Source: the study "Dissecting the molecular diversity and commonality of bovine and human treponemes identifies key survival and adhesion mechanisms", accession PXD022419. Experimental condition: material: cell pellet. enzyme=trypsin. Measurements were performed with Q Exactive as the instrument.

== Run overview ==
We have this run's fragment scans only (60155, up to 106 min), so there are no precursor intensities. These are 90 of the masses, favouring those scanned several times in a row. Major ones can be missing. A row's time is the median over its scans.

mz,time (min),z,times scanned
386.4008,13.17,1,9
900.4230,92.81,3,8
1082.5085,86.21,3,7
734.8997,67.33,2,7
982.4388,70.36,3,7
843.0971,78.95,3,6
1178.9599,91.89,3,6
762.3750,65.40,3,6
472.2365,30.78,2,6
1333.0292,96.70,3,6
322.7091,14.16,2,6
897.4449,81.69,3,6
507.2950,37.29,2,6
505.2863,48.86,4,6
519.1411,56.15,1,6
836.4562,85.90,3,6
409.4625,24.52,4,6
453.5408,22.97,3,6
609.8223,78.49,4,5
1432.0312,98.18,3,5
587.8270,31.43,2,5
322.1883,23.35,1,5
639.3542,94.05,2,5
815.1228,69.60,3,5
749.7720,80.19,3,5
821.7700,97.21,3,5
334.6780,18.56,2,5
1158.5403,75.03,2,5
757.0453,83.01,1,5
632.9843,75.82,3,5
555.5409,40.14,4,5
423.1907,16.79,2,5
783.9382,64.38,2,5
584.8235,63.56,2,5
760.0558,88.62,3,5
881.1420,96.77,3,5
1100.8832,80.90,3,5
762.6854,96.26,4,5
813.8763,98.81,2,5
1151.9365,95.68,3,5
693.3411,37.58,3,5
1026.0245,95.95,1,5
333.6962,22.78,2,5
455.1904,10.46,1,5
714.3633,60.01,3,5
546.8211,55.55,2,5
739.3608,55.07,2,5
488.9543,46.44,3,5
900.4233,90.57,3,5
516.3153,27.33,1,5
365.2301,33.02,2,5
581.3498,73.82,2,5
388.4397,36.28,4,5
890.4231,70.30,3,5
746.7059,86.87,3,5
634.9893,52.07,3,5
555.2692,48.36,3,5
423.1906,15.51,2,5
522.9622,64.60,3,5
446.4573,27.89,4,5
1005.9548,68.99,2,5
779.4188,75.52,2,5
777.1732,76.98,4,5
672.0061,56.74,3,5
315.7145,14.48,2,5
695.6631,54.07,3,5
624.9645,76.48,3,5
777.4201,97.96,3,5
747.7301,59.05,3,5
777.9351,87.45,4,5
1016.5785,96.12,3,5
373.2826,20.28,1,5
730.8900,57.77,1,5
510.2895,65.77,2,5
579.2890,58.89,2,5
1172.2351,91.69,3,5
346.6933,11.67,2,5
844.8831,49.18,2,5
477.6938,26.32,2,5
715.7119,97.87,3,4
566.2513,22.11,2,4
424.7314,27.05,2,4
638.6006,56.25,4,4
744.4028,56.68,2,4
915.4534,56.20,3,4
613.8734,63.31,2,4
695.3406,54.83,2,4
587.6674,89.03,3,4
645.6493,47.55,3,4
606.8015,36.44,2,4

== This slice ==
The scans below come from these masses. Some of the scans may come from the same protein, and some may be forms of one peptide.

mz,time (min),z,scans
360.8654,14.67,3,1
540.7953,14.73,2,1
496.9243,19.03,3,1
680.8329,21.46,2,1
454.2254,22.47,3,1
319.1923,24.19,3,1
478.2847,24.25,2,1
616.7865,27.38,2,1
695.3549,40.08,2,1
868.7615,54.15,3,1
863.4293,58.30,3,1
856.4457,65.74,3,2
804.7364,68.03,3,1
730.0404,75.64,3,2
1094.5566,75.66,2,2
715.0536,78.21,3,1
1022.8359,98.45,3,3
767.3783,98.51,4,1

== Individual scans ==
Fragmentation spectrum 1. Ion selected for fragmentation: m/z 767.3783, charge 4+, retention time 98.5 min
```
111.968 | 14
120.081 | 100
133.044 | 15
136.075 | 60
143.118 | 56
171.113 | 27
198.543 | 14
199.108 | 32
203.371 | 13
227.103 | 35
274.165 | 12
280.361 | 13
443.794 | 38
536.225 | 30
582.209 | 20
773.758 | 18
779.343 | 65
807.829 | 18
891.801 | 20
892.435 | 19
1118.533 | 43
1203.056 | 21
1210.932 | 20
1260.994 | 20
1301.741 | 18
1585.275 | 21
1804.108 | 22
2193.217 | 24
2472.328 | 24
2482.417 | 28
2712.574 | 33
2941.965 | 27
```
Peaks accounted for: [(536.225, "y5"), (779.343, "y8"), (892.435, "y9"), (1118.533, "y11"), (171.113, "b2"), (143.118, "a2"), (199.108, "internal-PE-CO"), (227.103, "internal-PE"), (120.081, "immonium F"), (133.044, "immonium C(cam)"), (136.075, "immonium Y")]
ID: GLDYYTGVVFETFLTELPEIGSVC[Carbamidomethyl]SGGR
How sure: 0.60
Close rivals: anything else - 0.40
Source protein: Histidine--tRNA ligase (hisS, A0AAE6M688, Treponema phagedenis), if the peptide is right

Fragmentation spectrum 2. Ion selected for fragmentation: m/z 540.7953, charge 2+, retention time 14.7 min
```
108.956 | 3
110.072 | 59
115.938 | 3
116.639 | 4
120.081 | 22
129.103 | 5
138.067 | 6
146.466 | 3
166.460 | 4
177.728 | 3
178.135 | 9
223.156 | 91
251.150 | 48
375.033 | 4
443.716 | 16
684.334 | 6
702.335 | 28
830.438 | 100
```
Peaks accounted for: [(830.438, "y7"), (251.150, "b2"), (129.103, "y1-H2O"), (223.156, "a2"), (684.334, "internal-PTRAEE"), (110.072, "immonium H")]
ID: HLPTRAEEK
How sure: 0.60
Close rivals: anything else - 0.40
Source protein: Histidine--tRNA ligase (hisS, A0AAE6M688, Treponema phagedenis), if the peptide is right

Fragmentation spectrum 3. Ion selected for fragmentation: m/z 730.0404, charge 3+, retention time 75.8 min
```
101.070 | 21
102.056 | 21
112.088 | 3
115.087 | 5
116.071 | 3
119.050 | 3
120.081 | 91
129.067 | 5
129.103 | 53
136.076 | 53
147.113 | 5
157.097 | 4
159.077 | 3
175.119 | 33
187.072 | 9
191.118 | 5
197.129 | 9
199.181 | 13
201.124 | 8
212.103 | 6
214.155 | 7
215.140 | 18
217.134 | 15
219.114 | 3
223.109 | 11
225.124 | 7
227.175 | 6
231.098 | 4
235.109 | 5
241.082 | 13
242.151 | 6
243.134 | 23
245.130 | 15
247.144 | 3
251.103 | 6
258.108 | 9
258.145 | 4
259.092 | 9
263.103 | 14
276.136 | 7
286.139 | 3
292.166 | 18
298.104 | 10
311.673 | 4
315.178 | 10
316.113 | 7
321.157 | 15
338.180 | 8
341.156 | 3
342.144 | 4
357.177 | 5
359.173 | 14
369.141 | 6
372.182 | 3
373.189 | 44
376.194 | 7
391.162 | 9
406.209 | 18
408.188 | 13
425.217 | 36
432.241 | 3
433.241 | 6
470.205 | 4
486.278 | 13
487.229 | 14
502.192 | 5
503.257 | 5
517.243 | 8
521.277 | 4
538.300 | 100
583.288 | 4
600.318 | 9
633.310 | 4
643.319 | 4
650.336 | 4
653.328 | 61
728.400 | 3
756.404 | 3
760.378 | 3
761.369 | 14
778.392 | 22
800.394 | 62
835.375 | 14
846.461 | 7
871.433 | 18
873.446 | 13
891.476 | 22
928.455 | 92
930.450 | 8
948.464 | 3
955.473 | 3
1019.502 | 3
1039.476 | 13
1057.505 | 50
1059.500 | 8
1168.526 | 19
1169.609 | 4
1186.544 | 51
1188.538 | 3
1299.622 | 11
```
Peaks accounted for: [(147.113, "y1"), (433.241, "y4"), (835.375, "y8"), (948.464, "y9"), (1019.502, "y10"), (157.097, "b2"), (286.139, "b3"), (357.177, "b4"), (955.473, "b9"), (1169.609, "b11"), (930.450, "y9-H2O"), (129.103, "a2"), (258.145, "a3"), (101.070, "immonium Q"), (102.056, "immonium E")]
ID: VGEAQVLEELTALSDEASAQK
How sure: 0.90
Source protein: Histidine--tRNA ligase (hisS, A0AAE6M688, Treponema phagedenis)
Looks chimeric with: YKNPFQILEEGAFDISYR, 3+, precursor 730.70. Ions: y1 175.119, b2 292.166, y2 338.180, b3 406.209, y3 425.217, b4 503.257, y4 538.300, y5 653.328, b6 778.392, y6 800.394, y7 871.433, b7 891.476, y8 928.455, y10 1186.544, y11 1299.622

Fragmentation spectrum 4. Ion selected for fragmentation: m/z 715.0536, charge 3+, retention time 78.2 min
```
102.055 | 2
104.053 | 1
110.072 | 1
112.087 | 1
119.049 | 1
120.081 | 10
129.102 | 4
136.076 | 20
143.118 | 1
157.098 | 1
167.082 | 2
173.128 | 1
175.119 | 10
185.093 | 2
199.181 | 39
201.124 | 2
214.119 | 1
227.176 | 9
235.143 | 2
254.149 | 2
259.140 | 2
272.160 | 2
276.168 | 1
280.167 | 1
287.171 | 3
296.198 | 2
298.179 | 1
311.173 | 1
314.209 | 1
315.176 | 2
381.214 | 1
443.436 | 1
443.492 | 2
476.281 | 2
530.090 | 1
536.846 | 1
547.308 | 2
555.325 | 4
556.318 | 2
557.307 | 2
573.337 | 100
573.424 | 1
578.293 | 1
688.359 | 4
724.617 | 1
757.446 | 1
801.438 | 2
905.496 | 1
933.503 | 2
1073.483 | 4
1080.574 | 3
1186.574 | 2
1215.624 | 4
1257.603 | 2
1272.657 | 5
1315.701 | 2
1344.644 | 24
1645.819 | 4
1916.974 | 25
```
Peaks accounted for: [(175.119, "y1"), (276.168, "y2"), (476.281, "y4"), (573.337, "y5"), (287.171, "y5 2+"), (688.359, "y6"), (801.438, "y7"), (1645.819, "y14"), (1916.974, "y17"), (227.176, "b2"), (314.209, "b3"), (933.503, "b9"), (1080.574, "b10"), (259.140, "y2-NH3"), (555.325, "y5-H2O"), (1344.644, "y11-NH3"), (296.198, "b3-H2O"), (199.181, "a2"), (157.098, "internal-PS-CO"), (167.082, "internal-PS-H2O"), (173.128, "internal-IS-CO"), (185.093, "internal-PS"), (201.124, "internal-IS"), (254.149, "internal-ISA-H2O"), (272.160, "internal-ISA"), (280.167, "internal-PSI-H2O"), (298.179, "internal-PSI"), (112.087, "immonium R-NH3"), (120.081, "immonium F"), (136.076, "immonium Y")]
ID: LISALGINEFYVLDPSITR + a sodium ion in place of a proton (+21.982 Da) (site open)
How sure: 0.90
Source protein: Histidine--tRNA ligase (hisS, A0AAE6M688, Treponema phagedenis)

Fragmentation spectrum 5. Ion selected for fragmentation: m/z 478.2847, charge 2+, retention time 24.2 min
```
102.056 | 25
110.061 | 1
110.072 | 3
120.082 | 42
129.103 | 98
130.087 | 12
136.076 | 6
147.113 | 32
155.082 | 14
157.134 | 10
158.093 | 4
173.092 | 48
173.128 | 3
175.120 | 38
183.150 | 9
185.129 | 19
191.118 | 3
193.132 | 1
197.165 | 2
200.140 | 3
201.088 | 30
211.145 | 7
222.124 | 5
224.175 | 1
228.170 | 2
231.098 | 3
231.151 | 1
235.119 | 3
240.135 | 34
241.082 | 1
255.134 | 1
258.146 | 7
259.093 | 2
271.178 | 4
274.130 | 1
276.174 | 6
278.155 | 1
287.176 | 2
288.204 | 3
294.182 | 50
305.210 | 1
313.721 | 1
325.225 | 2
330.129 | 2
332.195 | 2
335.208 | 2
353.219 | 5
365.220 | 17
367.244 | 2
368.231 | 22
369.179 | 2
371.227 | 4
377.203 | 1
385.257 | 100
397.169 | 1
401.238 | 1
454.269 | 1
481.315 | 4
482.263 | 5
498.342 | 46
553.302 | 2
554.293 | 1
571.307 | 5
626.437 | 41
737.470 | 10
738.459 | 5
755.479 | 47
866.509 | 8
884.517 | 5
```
Peaks accounted for: [(175.120, "y1"), (288.204, "y2"), (385.257, "y3"), (498.342, "y4"), (626.437, "y5"), (313.721, "y5 2+"), (755.479, "y6"), (884.517, "y7"), (201.088, "b2"), (330.129, "b3"), (571.307, "b5"), (158.093, "y1-NH3"), (271.178, "y2-NH3"), (367.244, "y3-H2O"), (368.231, "y3-NH3"), (481.315, "y4-NH3"), (305.210, "y5-NH3 2+"), (737.470, "y6-H2O"), (738.459, "y6-NH3"), (866.509, "y7-H2O"), (553.302, "b5-H2O"), (173.092, "a2"), (183.150, "internal-IP-CO"), (211.145, "internal-IP"), (231.098, "internal-EE-CO"), (240.135, "internal-EK-H2O"), (241.082, "internal-EE-H2O"), (258.146, "internal-EK"), (259.093, "internal-EE"), (353.219, "internal-EKI-H2O"), (371.227, "internal-EKI"), (102.056, "immonium E")]
ID: AEEKIPLR
How sure: 0.99
Source protein: Histidine--tRNA ligase (hisS, A0AAE6M688, Treponema phagedenis)

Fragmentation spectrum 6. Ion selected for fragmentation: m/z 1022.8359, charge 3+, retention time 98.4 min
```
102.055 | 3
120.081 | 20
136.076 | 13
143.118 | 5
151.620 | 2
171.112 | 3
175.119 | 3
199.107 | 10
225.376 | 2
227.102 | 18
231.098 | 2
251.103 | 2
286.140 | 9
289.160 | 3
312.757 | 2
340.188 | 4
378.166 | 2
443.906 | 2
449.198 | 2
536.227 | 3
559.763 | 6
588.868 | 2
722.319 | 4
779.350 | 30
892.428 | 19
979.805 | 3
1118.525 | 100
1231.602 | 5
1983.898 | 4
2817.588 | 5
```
Peaks accounted for: [(175.119, "y1"), (289.160, "y3"), (536.227, "y5"), (722.319, "y7"), (779.350, "y8"), (892.428, "y9"), (1118.525, "y11"), (559.763, "y11 2+"), (1231.602, "y12"), (171.112, "b2"), (286.140, "b3"), (449.198, "b4"), (143.118, "a2"), (199.107, "internal-PE-CO"), (227.102, "internal-PE"), (231.098, "internal-ET"), (340.188, "internal-ELP"), (378.166, "internal-FET"), (102.055, "immonium E"), (120.081, "immonium F"), (136.076, "immonium Y")]
ID: GLDYYTGVVFETFLTELPEIGSVC[Carbamidomethyl]SGGR
How sure: 0.90
Source protein: Histidine--tRNA ligase (hisS, A0AAE6M688, Treponema phagedenis)

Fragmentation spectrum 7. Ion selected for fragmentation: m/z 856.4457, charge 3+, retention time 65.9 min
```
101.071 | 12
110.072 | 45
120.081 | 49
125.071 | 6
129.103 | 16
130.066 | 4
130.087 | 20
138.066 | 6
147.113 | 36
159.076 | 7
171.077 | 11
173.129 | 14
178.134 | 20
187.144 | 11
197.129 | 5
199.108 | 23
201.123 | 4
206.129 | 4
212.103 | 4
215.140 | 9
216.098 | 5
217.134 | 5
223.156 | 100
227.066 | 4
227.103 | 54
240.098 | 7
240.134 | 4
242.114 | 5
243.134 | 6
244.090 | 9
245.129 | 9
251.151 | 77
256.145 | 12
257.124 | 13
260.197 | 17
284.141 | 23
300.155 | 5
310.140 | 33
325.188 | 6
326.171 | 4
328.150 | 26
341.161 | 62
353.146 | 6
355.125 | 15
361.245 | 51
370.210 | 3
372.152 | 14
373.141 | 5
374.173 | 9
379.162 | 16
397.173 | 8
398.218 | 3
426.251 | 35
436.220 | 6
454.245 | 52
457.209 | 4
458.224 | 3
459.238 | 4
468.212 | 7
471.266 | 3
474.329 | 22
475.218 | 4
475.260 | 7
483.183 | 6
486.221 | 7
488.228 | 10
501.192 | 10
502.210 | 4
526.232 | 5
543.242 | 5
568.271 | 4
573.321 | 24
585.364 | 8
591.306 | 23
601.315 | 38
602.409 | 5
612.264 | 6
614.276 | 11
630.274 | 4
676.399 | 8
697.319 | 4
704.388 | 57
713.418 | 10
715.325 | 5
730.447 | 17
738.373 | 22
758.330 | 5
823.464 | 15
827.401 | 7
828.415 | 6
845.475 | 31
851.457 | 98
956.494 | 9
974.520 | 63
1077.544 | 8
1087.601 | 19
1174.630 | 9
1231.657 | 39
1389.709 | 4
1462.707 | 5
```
Peaks accounted for: [(147.113, "y1"), (260.197, "y2"), (361.245, "y3"), (474.329, "y4"), (730.447, "y6"), (845.475, "y7"), (974.520, "y8"), (1087.601, "y9"), (1174.630, "y10"), (1231.657, "y11"), (251.151, "b2"), (591.306, "b5"), (704.388, "b6"), (851.457, "b7"), (1077.544, "b9"), (129.103, "y1-H2O"), (130.087, "y1-NH3"), (585.364, "y5-NH3"), (713.418, "y6-NH3"), (1462.707, "b14-H2O"), (223.156, "a2"), (823.464, "a7"), (159.076, "internal-SA"), (173.129, "internal-SI-CO"), (187.144, "internal-IT-CO"), (197.129, "internal-IT-H2O"), (199.108, "internal-PE-CO"), (201.123, "internal-SI"), (215.140, "internal-IT"), (216.098, "internal-SAG"), (217.134, "internal-FP-CO"), (227.103, "internal-PE"), (243.134, "internal-IE"), (245.129, "internal-FP"), (256.145, "internal-PW-CO"), (257.124, "internal-QQ"), (284.141, "internal-PW"), (310.140, "internal-PET-H2O"), (328.150, "internal-PET"), (341.161, "internal-PWG"), (370.210, "internal-QQI"), (372.152, "internal-DQQ"), (374.173, "internal-FPE"), (454.245, "internal-IPWG"), (475.218, "internal-FPET"), (486.221, "internal-IEDQ"), (501.192, "internal-EDQQ"), (543.242, "internal-PETSAG"), (601.315, "internal-PWGIF"), (101.071, "immonium Q"), (110.072, "immonium H"), (120.081, "immonium F")]
ID: HIPWGIFPETSAGSIEDQQITLK
How sure: 0.99
Source protein: Histidine--tRNA ligase (hisS, A0AAE6M688, Treponema phagedenis)

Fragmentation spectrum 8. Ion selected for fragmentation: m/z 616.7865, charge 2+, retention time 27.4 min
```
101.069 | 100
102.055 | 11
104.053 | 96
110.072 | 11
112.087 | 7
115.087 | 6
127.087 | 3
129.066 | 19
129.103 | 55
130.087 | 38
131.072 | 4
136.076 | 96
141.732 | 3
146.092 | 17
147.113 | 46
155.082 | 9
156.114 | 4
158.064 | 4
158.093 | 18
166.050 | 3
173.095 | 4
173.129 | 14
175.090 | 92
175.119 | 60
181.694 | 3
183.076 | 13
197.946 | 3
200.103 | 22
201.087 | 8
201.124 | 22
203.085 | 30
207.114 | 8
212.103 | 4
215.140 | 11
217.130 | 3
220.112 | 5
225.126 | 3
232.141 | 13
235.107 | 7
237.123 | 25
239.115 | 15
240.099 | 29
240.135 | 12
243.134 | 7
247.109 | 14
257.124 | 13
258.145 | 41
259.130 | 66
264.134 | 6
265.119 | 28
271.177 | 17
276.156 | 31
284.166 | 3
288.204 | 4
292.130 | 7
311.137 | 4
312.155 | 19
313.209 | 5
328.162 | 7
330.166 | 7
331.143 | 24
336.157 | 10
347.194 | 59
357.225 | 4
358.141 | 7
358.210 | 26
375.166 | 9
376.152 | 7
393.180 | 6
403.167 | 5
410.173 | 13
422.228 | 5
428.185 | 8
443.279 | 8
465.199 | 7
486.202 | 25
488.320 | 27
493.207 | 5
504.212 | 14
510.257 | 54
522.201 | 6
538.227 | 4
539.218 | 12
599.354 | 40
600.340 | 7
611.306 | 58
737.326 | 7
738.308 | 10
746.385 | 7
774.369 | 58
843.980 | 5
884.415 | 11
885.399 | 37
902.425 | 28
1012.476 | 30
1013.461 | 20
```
Peaks accounted for: [(147.113, "y1"), (276.156, "y2"), (347.194, "y3"), (510.257, "y4"), (611.306, "y5"), (774.369, "y6"), (902.425, "y7"), (203.085, "b2"), (331.143, "b3"), (129.103, "y1-H2O"), (130.087, "y1-NH3"), (258.145, "y2-H2O"), (259.130, "y2-NH3"), (330.166, "y3-NH3"), (884.415, "y7-H2O"), (885.399, "y7-NH3"), (1012.476, "y8-H2O"), (1013.461, "y8-NH3"), (175.090, "a2"), (183.076, "internal-AE-H2O"), (200.103, "internal-AQ"), (201.087, "internal-AE"), (207.114, "internal-YA-CO"), (235.107, "internal-YA"), (237.123, "internal-YT-CO"), (247.109, "internal-YT-H2O"), (257.124, "internal-QQ"), (264.134, "internal-QY-CO"), (265.119, "internal-YT"), (292.130, "internal-QY"), (328.162, "internal-AQQ"), (336.157, "internal-TYA"), (375.166, "internal-QYT-H2O"), (393.180, "internal-QYT"), (410.173, "internal-YTY-H2O"), (428.185, "internal-YTY"), (465.199, "internal-TYAE"), (102.055, "immonium E"), (104.053, "immonium M"), (136.076, "immonium Y")]
ID: MAQQYTYAEK
How sure: 0.99
Source protein: Histidine--tRNA ligase (hisS, A0AAE6M688, Treponema phagedenis)

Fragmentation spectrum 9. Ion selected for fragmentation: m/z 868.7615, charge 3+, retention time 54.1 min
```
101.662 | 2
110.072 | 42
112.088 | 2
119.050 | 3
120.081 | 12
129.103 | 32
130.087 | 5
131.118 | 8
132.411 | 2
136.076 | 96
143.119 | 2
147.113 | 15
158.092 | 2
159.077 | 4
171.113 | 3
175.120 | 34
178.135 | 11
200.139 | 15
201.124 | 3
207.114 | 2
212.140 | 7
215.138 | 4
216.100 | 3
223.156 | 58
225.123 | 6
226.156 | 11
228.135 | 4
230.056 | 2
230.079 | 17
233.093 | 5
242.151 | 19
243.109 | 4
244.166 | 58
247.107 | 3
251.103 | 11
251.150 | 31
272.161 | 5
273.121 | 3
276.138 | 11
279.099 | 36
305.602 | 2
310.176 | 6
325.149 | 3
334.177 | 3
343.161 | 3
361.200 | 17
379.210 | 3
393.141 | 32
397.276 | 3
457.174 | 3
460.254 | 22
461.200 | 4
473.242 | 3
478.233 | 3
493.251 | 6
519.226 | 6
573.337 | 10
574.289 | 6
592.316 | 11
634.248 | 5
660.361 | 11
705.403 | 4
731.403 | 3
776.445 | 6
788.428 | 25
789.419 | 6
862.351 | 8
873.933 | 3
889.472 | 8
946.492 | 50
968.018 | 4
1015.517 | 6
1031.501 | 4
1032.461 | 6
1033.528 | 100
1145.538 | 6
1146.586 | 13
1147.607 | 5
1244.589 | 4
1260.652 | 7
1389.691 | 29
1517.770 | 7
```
Peaks accounted for: [(175.120, "y1"), (460.254, "y4"), (573.337, "y5"), (660.361, "y6"), (731.403, "y7"), (788.428, "y8"), (889.472, "y9"), (946.492, "y10"), (1033.528, "y11"), (1260.652, "y13"), (1389.691, "y14"), (1517.770, "y15"), (279.099, "b2"), (393.141, "b3"), (158.092, "y1-NH3"), (273.121, "y2-NH3"), (1015.517, "y11-H2O"), (251.103, "a2"), (143.119, "internal-GL-CO"), (159.077, "internal-TG"), (171.113, "internal-GL"), (200.139, "internal-NL-CO"), (201.124, "internal-IS"), (215.138, "internal-LT"), (216.100, "internal-GTG"), (228.135, "internal-NL"), (230.079, "internal-DN"), (272.161, "internal-LTG"), (276.138, "internal-M[Oxidation]K"), (334.177, "internal-GLY"), (343.161, "internal-DNL"), (519.226, "internal-M[Oxidation]KEN"), (112.088, "immonium R-NH3"), (136.076, "immonium Y")]
ID: YDNLTGLYM[Oxidation]KENISGTGASIGLDR
How sure: 0.99
Source protein: Histidine--tRNA ligase (hisS, A0AAE6M688, Treponema phagedenis)

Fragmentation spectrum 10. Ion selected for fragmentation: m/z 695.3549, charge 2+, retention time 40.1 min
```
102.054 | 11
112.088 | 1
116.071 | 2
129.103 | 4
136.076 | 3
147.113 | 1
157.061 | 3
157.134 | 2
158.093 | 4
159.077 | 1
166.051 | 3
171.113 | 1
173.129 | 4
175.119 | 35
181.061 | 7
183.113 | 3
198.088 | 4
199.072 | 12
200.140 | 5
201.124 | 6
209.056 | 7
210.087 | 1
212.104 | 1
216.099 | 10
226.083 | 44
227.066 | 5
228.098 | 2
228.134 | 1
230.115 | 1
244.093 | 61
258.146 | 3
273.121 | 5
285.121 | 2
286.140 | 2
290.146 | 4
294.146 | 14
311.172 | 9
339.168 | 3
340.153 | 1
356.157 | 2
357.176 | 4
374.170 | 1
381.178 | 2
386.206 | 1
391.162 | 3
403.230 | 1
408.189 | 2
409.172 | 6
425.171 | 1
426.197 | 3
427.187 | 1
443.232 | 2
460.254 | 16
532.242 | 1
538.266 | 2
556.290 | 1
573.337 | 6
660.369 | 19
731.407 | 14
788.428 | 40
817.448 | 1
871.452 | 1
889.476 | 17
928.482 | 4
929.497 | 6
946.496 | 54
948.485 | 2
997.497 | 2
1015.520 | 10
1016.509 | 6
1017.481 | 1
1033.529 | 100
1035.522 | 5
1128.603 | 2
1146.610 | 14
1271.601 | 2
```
Compared with scan 9, this peptide measures about 1214.57 Da lighter. Shared peaks include that scan's y4, y5, y6, y7, y8, y9, y10 and y11.
Peaks accounted for: [(175.119, "y1"), (290.146, "y2"), (403.230, "y3"), (460.254, "y4"), (573.337, "y5"), (660.369, "y6"), (731.407, "y7"), (788.428, "y8"), (889.476, "y9"), (946.496, "y10"), (1033.529, "y11"), (1146.610, "y12"), (244.093, "b2"), (357.176, "b3"), (158.093, "y1-NH3"), (273.121, "y2-NH3"), (386.206, "y3-NH3"), (928.482, "y10-H2O"), (1015.520, "y11-H2O"), (1016.509, "y11-NH3"), (1128.603, "y12-H2O"), (226.083, "b2-H2O"), (227.066, "b2-NH3"), (339.168, "b3-H2O"), (340.153, "b3-NH3"), (426.197, "b4-H2O"), (427.187, "b4-NH3"), (102.054, "a1"), (216.099, "a2"), (159.077, "internal-GT"), (171.113, "internal-IG"), (173.129, "internal-IS-CO"), (183.113, "internal-IS-H2O"), (200.140, "internal-NI-CO"), (201.124, "internal-IS"), (212.104, "internal-TGA-H2O"), (228.134, "internal-NI"), (230.115, "internal-TGA"), (258.146, "internal-ISG"), (286.140, "internal-GLD"), (112.088, "immonium R-NH3")]
ID: ENISGTGASIGLDR
How sure: 0.99
Source protein: Histidine--tRNA ligase (hisS, A0AAE6M688, Treponema phagedenis)

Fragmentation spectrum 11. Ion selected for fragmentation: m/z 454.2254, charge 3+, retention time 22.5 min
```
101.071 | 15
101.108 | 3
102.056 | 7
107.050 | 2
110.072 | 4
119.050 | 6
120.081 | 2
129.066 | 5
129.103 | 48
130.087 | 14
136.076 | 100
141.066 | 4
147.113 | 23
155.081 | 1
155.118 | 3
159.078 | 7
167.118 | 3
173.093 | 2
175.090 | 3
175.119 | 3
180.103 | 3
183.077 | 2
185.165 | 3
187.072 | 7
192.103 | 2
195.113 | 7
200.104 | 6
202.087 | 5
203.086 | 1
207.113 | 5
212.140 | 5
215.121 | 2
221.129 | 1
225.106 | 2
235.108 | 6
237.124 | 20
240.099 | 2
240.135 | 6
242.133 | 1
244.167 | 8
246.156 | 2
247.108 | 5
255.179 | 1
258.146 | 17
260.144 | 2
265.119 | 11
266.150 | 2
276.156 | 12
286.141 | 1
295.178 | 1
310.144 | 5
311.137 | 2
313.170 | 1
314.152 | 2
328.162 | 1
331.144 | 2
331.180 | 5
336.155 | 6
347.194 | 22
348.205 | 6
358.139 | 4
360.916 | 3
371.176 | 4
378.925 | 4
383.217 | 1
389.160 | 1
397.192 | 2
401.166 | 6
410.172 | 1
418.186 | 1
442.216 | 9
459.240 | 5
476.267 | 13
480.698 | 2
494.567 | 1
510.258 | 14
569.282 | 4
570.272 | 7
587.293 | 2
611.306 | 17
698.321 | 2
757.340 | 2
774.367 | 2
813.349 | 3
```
Compared with scan 8, the neutral mass is about 128.10 Da heavier. Shared peaks include scan 8's y1, y2, y3, y4, y5 and y6. Moved by the same mass: scan 8's b2 to 331.180 (b3 here), b3 to 459.240 (b4 here).
Peaks accounted for: [(147.113, "y1"), (276.156, "y2"), (347.194, "y3"), (510.258, "y4"), (611.306, "y5"), (774.367, "y6"), (260.144, "b2"), (331.180, "b3"), (459.240, "b4"), (587.293, "b5"), (129.103, "y1-H2O"), (130.087, "y1-NH3"), (258.146, "y2-H2O"), (757.340, "y6-NH3"), (242.133, "b2-H2O"), (313.170, "b3-H2O"), (314.152, "b3-NH3"), (442.216, "b4-NH3"), (569.282, "b5-H2O"), (570.272, "b5-NH3"), (101.108, "a1"), (175.090, "internal-MA-CO"), (200.104, "internal-AQ"), (203.086, "internal-MA"), (207.113, "internal-YA-CO"), (235.108, "internal-YA"), (237.124, "internal-YT-CO"), (247.108, "internal-YT-H2O"), (265.119, "internal-YT"), (328.162, "internal-AQQ"), (331.144, "internal-MAQ"), (336.155, "internal-TYA"), (101.071, "immonium Q"), (102.056, "immonium E"), (136.076, "immonium Y")]
ID: KMAQQYTYAEK
How sure: 0.99
Source protein: Histidine--tRNA ligase (hisS, A0AAE6M688, Treponema phagedenis)

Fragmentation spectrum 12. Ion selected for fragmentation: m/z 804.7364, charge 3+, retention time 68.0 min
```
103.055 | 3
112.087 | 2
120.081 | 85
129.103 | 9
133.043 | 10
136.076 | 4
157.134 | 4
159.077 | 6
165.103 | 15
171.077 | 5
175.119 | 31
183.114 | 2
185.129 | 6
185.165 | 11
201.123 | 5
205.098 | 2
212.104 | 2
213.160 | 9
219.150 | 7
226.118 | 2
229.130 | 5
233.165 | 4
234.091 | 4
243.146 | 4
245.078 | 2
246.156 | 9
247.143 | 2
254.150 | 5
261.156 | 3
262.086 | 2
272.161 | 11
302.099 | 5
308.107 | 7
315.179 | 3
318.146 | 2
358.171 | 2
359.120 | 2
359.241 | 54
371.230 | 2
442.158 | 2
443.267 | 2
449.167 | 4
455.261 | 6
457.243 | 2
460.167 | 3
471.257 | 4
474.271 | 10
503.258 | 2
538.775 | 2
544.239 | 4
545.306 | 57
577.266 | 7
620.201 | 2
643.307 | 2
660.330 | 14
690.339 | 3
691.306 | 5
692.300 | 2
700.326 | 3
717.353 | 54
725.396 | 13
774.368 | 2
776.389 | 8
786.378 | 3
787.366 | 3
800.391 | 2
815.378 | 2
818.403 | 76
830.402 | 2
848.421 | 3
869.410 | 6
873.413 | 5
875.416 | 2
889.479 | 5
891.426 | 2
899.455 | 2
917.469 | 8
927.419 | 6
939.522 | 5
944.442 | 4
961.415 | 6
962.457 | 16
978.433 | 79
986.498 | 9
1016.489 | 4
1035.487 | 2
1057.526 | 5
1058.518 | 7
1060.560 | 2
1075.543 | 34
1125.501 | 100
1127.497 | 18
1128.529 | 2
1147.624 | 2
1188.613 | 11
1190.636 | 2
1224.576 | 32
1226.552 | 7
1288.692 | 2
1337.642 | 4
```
Peaks accounted for: [(175.119, "y1"), (246.156, "y2"), (359.241, "y3"), (474.271, "y4"), (545.306, "y5"), (660.330, "y6"), (717.353, "y7"), (818.403, "y8"), (978.433, "y9"), (1125.501, "y10"), (1224.576, "y11"), (1337.642, "y12"), (471.257, "b4"), (917.469, "b8"), (1075.543, "b10"), (1188.613, "b11"), (848.421, "b15 2+"), (229.130, "y2-NH3"), (457.243, "y4-NH3"), (643.307, "y6-NH3"), (700.326, "y7-NH3"), (800.391, "y8-H2O"), (961.415, "y9-NH3"), (962.457, "y18-H2O 2+"), (786.378, "b7-H2O"), (787.366, "b7-NH3"), (899.455, "b8-H2O"), (986.498, "b9-H2O"), (1057.526, "b10-H2O"), (1058.518, "b10-NH3"), (889.479, "a8"), (157.134, "internal-AL-CO"), (159.077, "internal-SA"), (183.114, "internal-IS-H2O"), (185.129, "internal-AL"), (185.165, "internal-LV-CO"), (201.123, "internal-IS"), (205.098, "internal-GF"), (213.160, "internal-LV"), (219.150, "internal-VF-CO"), (234.091, "internal-C[Carbamidomethyl]T-CO"), (243.146, "internal-NK"), (245.078, "internal-DE"), (247.143, "internal-VF"), (254.150, "internal-ISA-H2O"), (262.086, "internal-C[Carbamidomethyl]T"), (272.161, "internal-ISA"), (302.099, "internal-DEG"), (308.107, "internal-FC[Carbamidomethyl]"), (358.171, "internal-NKD"), (359.120, "internal-GDAD"), (371.230, "internal-SALV"), (449.167, "internal-DEGF"), (112.087, "immonium R-NH3"), (120.081, "immonium F"), (133.043, "immonium C(cam)")]
ID: INKDEGFISALVFC[Carbamidomethyl]TGDADIAR
How sure: 0.99
Source protein: Histidine--tRNA ligase (hisS, A0AAE6M688, Treponema phagedenis)

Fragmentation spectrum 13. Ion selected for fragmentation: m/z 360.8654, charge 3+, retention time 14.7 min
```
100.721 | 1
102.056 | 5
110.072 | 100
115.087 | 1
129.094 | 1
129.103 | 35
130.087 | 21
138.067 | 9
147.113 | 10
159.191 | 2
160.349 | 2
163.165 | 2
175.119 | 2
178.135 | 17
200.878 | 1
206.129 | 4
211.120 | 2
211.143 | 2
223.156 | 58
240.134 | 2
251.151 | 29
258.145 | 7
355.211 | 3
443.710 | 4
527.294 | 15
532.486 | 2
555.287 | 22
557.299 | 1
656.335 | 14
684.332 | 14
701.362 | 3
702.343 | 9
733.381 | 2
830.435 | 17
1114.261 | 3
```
Peaks accounted for: [(147.113, "y1"), (733.381, "y6"), (830.435, "y7"), (251.151, "b2"), (129.103, "y1-H2O"), (130.087, "y1-NH3"), (258.145, "y2-H2O"), (223.156, "a2"), (211.143, "internal-LP"), (355.211, "internal-PTR"), (555.287, "internal-PTRAE"), (684.332, "internal-PTRAEE"), (102.056, "immonium E"), (110.072, "immonium H")]
ID: HLPTRAEEK
How sure: 0.90
Source protein: Histidine--tRNA ligase (hisS, A0AAE6M688, Treponema phagedenis)

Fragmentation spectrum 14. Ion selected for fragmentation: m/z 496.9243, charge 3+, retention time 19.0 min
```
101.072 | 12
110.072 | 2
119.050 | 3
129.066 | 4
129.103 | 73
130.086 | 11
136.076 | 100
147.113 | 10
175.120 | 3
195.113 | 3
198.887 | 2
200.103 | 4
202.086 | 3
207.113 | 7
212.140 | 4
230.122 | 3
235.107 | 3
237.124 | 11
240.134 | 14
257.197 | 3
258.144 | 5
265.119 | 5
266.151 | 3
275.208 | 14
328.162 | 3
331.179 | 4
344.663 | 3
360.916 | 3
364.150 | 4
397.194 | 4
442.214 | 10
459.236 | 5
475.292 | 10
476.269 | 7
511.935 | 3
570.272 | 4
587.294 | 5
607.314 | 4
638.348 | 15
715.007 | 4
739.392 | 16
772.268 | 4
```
Relative to scan 11, the neutral mass is about 128.10 Da heavier. Shared peaks include that scan's b3, b4, b5 and y1. Moved by the same mass: that scan's y3 to 475.292 (y4 here), y4 to 638.348 (y5 here), y5 to 739.392 (y6 here).
Peaks accounted for: [(147.113, "y1"), (275.208, "y2"), (475.292, "y4"), (638.348, "y5"), (739.392, "y6"), (331.179, "b3"), (459.236, "b4"), (230.122, "b4 2+"), (587.294, "b5"), (129.103, "y1-H2O"), (130.086, "y1-NH3"), (257.197, "y2-H2O"), (442.214, "b4-NH3"), (570.272, "b5-NH3"), (200.103, "internal-AQ"), (207.113, "internal-YA-CO"), (235.107, "internal-YA"), (237.124, "internal-YT-CO"), (240.134, "internal-EK-H2O"), (258.144, "internal-EK"), (265.119, "internal-YT"), (328.162, "internal-AQQ"), (364.150, "internal-YAE"), (101.072, "immonium Q"), (136.076, "immonium Y")]
ID: KMAQQYTYAEKK
How sure: 0.99
Source protein: Histidine--tRNA ligase (hisS, A0AAE6M688, Treponema phagedenis)

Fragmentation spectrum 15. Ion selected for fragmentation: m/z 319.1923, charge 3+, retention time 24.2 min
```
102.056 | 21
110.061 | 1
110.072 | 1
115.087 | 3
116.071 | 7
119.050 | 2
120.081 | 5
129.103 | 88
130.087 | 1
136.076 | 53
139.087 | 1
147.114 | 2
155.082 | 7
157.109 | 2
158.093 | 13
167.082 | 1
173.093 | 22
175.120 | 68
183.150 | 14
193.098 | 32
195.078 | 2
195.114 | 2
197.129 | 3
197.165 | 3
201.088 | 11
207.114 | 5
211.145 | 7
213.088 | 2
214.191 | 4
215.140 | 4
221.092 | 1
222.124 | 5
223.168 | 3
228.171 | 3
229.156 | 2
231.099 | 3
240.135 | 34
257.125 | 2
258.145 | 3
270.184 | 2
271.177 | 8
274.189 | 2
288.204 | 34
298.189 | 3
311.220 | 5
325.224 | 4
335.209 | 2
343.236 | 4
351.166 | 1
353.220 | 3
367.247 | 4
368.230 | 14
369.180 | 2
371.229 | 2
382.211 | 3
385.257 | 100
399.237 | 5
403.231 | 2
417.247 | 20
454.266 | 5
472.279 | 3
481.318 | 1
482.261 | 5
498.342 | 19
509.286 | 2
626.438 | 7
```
The same neutral mass as scan 5, at another charge and at about the same time. Recurring here: scan 5's b2, y1, y2, y3, y4 and y5.
Peaks accounted for: [(175.120, "y1"), (288.204, "y2"), (385.257, "y3"), (498.342, "y4"), (626.438, "y5"), (201.088, "b2"), (157.109, "y1-H2O"), (158.093, "y1-NH3"), (271.177, "y2-NH3"), (367.247, "y3-H2O"), (368.230, "y3-NH3"), (481.318, "y4-NH3"), (173.093, "a2"), (183.150, "internal-IP-CO"), (211.145, "internal-IP"), (240.135, "internal-EK-H2O"), (258.145, "internal-EK"), (353.220, "internal-EKI-H2O"), (371.229, "internal-EKI"), (102.056, "immonium E")]
ID: AEEKIPLR
How sure: 0.99
Source protein: Histidine--tRNA ligase (hisS, A0AAE6M688, Treponema phagedenis)

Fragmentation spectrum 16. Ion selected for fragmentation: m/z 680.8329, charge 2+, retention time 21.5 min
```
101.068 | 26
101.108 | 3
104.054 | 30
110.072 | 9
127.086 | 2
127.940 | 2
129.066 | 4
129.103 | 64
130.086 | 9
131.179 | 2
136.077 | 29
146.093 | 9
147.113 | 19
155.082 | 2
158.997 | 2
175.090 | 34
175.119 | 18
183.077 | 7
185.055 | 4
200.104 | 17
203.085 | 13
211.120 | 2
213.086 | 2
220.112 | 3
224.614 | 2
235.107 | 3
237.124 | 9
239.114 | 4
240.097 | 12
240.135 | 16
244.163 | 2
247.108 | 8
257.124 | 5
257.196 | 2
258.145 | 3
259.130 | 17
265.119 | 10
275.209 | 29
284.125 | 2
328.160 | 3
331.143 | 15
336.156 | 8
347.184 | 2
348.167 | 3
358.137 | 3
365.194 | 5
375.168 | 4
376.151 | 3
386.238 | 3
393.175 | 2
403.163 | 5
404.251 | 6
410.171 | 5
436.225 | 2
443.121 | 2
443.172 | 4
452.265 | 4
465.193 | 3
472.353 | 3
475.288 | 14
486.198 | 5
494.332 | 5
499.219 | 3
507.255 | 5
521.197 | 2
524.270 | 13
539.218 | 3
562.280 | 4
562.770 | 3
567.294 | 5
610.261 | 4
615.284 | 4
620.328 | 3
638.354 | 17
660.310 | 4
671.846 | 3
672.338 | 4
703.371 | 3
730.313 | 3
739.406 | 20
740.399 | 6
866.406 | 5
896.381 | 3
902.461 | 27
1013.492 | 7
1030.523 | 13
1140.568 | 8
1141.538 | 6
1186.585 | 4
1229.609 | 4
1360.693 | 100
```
Compared with scan 8, the neutral mass is about 128.09 Da heavier. Recurring here: that scan's b2, b3 and y1. Moved by the same mass: that scan's y2 to 404.251 (y3 here), y3 to 475.288 (y4 here), y4 to 638.354 (y5 here), y5 to 739.406 (y6 here), y6 to 902.461 (y7 here).
Peaks accounted for: [(147.113, "y1"), (275.209, "y2"), (404.251, "y3"), (475.288, "y4"), (638.354, "y5"), (739.406, "y6"), (902.461, "y7"), (1030.523, "y8"), (1229.609, "y10"), (203.085, "b2"), (331.143, "b3"), (129.103, "y1-H2O"), (130.086, "y1-NH3"), (257.196, "y2-H2O"), (386.238, "y3-H2O"), (1013.492, "y8-NH3"), (507.255, "y8-NH3 2+"), (1140.568, "y9-H2O"), (175.090, "a2"), (328.160, "internal-AQQ"), (336.156, "internal-TYA"), (375.168, "internal-QYT-H2O"), (393.175, "internal-QYT"), (499.219, "internal-YTYA"), (101.108, "immonium K"), (104.054, "immonium M"), (136.077, "immonium Y")]
ID: MAQQYTYAEKK
How sure: 0.99
Source protein: Histidine--tRNA ligase (hisS, A0AAE6M688, Treponema phagedenis)

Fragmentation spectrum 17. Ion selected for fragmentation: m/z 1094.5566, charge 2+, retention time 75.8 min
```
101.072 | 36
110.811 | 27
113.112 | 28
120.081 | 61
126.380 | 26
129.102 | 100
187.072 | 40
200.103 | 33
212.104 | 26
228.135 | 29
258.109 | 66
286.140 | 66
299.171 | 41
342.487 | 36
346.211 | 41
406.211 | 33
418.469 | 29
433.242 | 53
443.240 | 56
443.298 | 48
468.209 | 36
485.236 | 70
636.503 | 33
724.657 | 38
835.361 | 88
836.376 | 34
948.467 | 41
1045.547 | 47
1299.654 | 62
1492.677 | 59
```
The same neutral mass as scan 3, at another charge and at about the same time. Recurring here: scan 3's b3, y4 and y9.
Peaks accounted for: [(346.211, "y3"), (433.242, "y4"), (948.467, "y9"), (286.140, "b3"), (485.236, "b5"), (468.209, "b5-NH3"), (129.102, "a2"), (258.109, "internal-GEA"), (299.171, "internal-AQV"), (101.072, "immonium Q")]
ID: VGEAQVLEELTALSDEASAQK
How sure: 0.90
Source protein: Histidine--tRNA ligase (hisS, A0AAE6M688, Treponema phagedenis)

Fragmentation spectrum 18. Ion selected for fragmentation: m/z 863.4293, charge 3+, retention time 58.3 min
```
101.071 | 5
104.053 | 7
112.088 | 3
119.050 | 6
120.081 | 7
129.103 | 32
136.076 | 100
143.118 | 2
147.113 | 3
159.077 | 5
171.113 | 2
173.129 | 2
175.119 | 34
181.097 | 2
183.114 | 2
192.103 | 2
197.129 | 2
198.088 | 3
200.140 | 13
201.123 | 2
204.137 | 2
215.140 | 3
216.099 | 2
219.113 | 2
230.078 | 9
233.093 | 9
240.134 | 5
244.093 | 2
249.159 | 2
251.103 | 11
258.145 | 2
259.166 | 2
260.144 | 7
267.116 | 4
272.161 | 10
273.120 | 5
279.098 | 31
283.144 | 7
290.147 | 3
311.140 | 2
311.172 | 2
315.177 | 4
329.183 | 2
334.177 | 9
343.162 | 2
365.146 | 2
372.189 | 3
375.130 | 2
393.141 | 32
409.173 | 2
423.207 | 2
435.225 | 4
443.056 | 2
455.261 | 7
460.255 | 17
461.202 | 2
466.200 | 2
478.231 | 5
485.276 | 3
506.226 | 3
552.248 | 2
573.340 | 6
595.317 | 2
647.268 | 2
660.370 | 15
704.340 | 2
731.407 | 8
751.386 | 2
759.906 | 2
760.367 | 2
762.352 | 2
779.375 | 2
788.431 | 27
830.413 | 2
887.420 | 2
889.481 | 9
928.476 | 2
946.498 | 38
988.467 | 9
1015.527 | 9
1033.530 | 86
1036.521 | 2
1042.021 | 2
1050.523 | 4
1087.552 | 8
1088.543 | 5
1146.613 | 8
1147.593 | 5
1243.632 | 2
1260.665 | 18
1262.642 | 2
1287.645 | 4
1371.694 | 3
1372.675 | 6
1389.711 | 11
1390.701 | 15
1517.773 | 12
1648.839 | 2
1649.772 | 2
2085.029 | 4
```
Against scan 9, this peptide measures about 16.00 Da lighter. The peaks in common include scan 9's y6, y7, y8, y9, y10, y11, y13 and y14.
Peaks accounted for: [(175.119, "y1"), (290.147, "y2"), (460.255, "y4"), (573.340, "y5"), (660.370, "y6"), (731.407, "y7"), (788.431, "y8"), (889.481, "y9"), (946.498, "y10"), (1033.530, "y11"), (1146.613, "y12"), (1260.665, "y13"), (1389.711, "y14"), (1648.839, "y16"), (1042.021, "y20 2+"), (279.098, "b2"), (393.141, "b3"), (506.226, "b4"), (273.120, "y2-NH3"), (1015.527, "y11-H2O"), (1243.632, "y13-NH3"), (1371.694, "y14-H2O"), (1372.675, "y14-NH3"), (375.130, "b3-H2O"), (647.268, "b6-NH3"), (251.103, "a2"), (365.146, "a3"), (478.231, "a4"), (143.118, "internal-GL-CO"), (159.077, "internal-TG"), (171.113, "internal-GL"), (173.129, "internal-IS-CO"), (183.114, "internal-IS-H2O"), (197.129, "internal-LT-H2O"), (198.088, "internal-GTG-H2O"), (201.123, "internal-IS"), (215.140, "internal-LT"), (216.099, "internal-GTG"), (230.078, "internal-DN"), (240.134, "internal-KE-H2O"), (244.093, "internal-EN"), (258.145, "internal-KE"), (260.144, "internal-MK"), (272.161, "internal-LTG"), (311.172, "internal-NLT-H2O"), (329.183, "internal-NLT"), (334.177, "internal-GLY"), (343.162, "internal-DNL"), (372.189, "internal-KEN"), (423.207, "internal-YMK"), (435.225, "internal-TGLY"), (485.276, "internal-KENI"), (552.248, "internal-YMKE"), (104.053, "immonium M"), (112.088, "immonium R-NH3"), (136.076, "immonium Y")]
ID: YDNLTGLYMKENISGTGASIGLDR
How sure: 0.99
Source protein: Histidine--tRNA ligase (hisS, A0AAE6M688, Treponema phagedenis)

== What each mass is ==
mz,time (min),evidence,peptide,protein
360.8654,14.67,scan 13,HLPTRAEEK,hisS
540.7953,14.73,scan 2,HLPTRAEEK (uncertain),"hisS, if the peptide is right"
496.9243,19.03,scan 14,KMAQQYTYAEKK,hisS
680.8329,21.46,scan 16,MAQQYTYAEKK,hisS
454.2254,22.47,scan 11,KMAQQYTYAEK,hisS
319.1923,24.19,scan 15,AEEKIPLR,hisS
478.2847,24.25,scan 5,AEEKIPLR,hisS
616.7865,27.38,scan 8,MAQQYTYAEK,hisS
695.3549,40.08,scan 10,ENISGTGASIGLDR,hisS
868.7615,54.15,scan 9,YDNLTGLYM[Oxidation]KENISGTGASIGLDR,hisS
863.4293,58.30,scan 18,YDNLTGLYMKENISGTGASIGLDR,hisS
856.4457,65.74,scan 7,HIPWGIFPETSAGSIEDQQITLK,hisS
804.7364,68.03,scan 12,INKDEGFISALVFC[Carbamidomethyl]TGDADIAR,hisS
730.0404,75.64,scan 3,VGEAQVLEELTALSDEASAQK,hisS
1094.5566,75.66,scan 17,VGEAQVLEELTALSDEASAQK,hisS
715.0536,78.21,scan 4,"LISALGINEFYVLDPSITR plus a sodium ion in place of a proton (+21.982 Da), site not determined",hisS
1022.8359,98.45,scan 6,GLDYYTGVVFETFLTELPEIGSVC[Carbamidomethyl]SGGR,hisS
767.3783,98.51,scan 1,GLDYYTGVVFETFLTELPEIGSVC[Carbamidomethyl]SGGR (uncertain),"hisS, if the peptide is right"

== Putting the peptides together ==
- Scans 3, 4, 5, 6, 7, 8, 9, 10, 11, 12, 13, 14, 15, 16, 17 and 18: 13 peptides of Histidine--tRNA ligase (hisS, A0AAE6M688, Treponema phagedenis). These scans cover residues 195-215, 259-329, 340-361 and 384-431 of its 442 residues. Scans 1 and 2 may belong here too.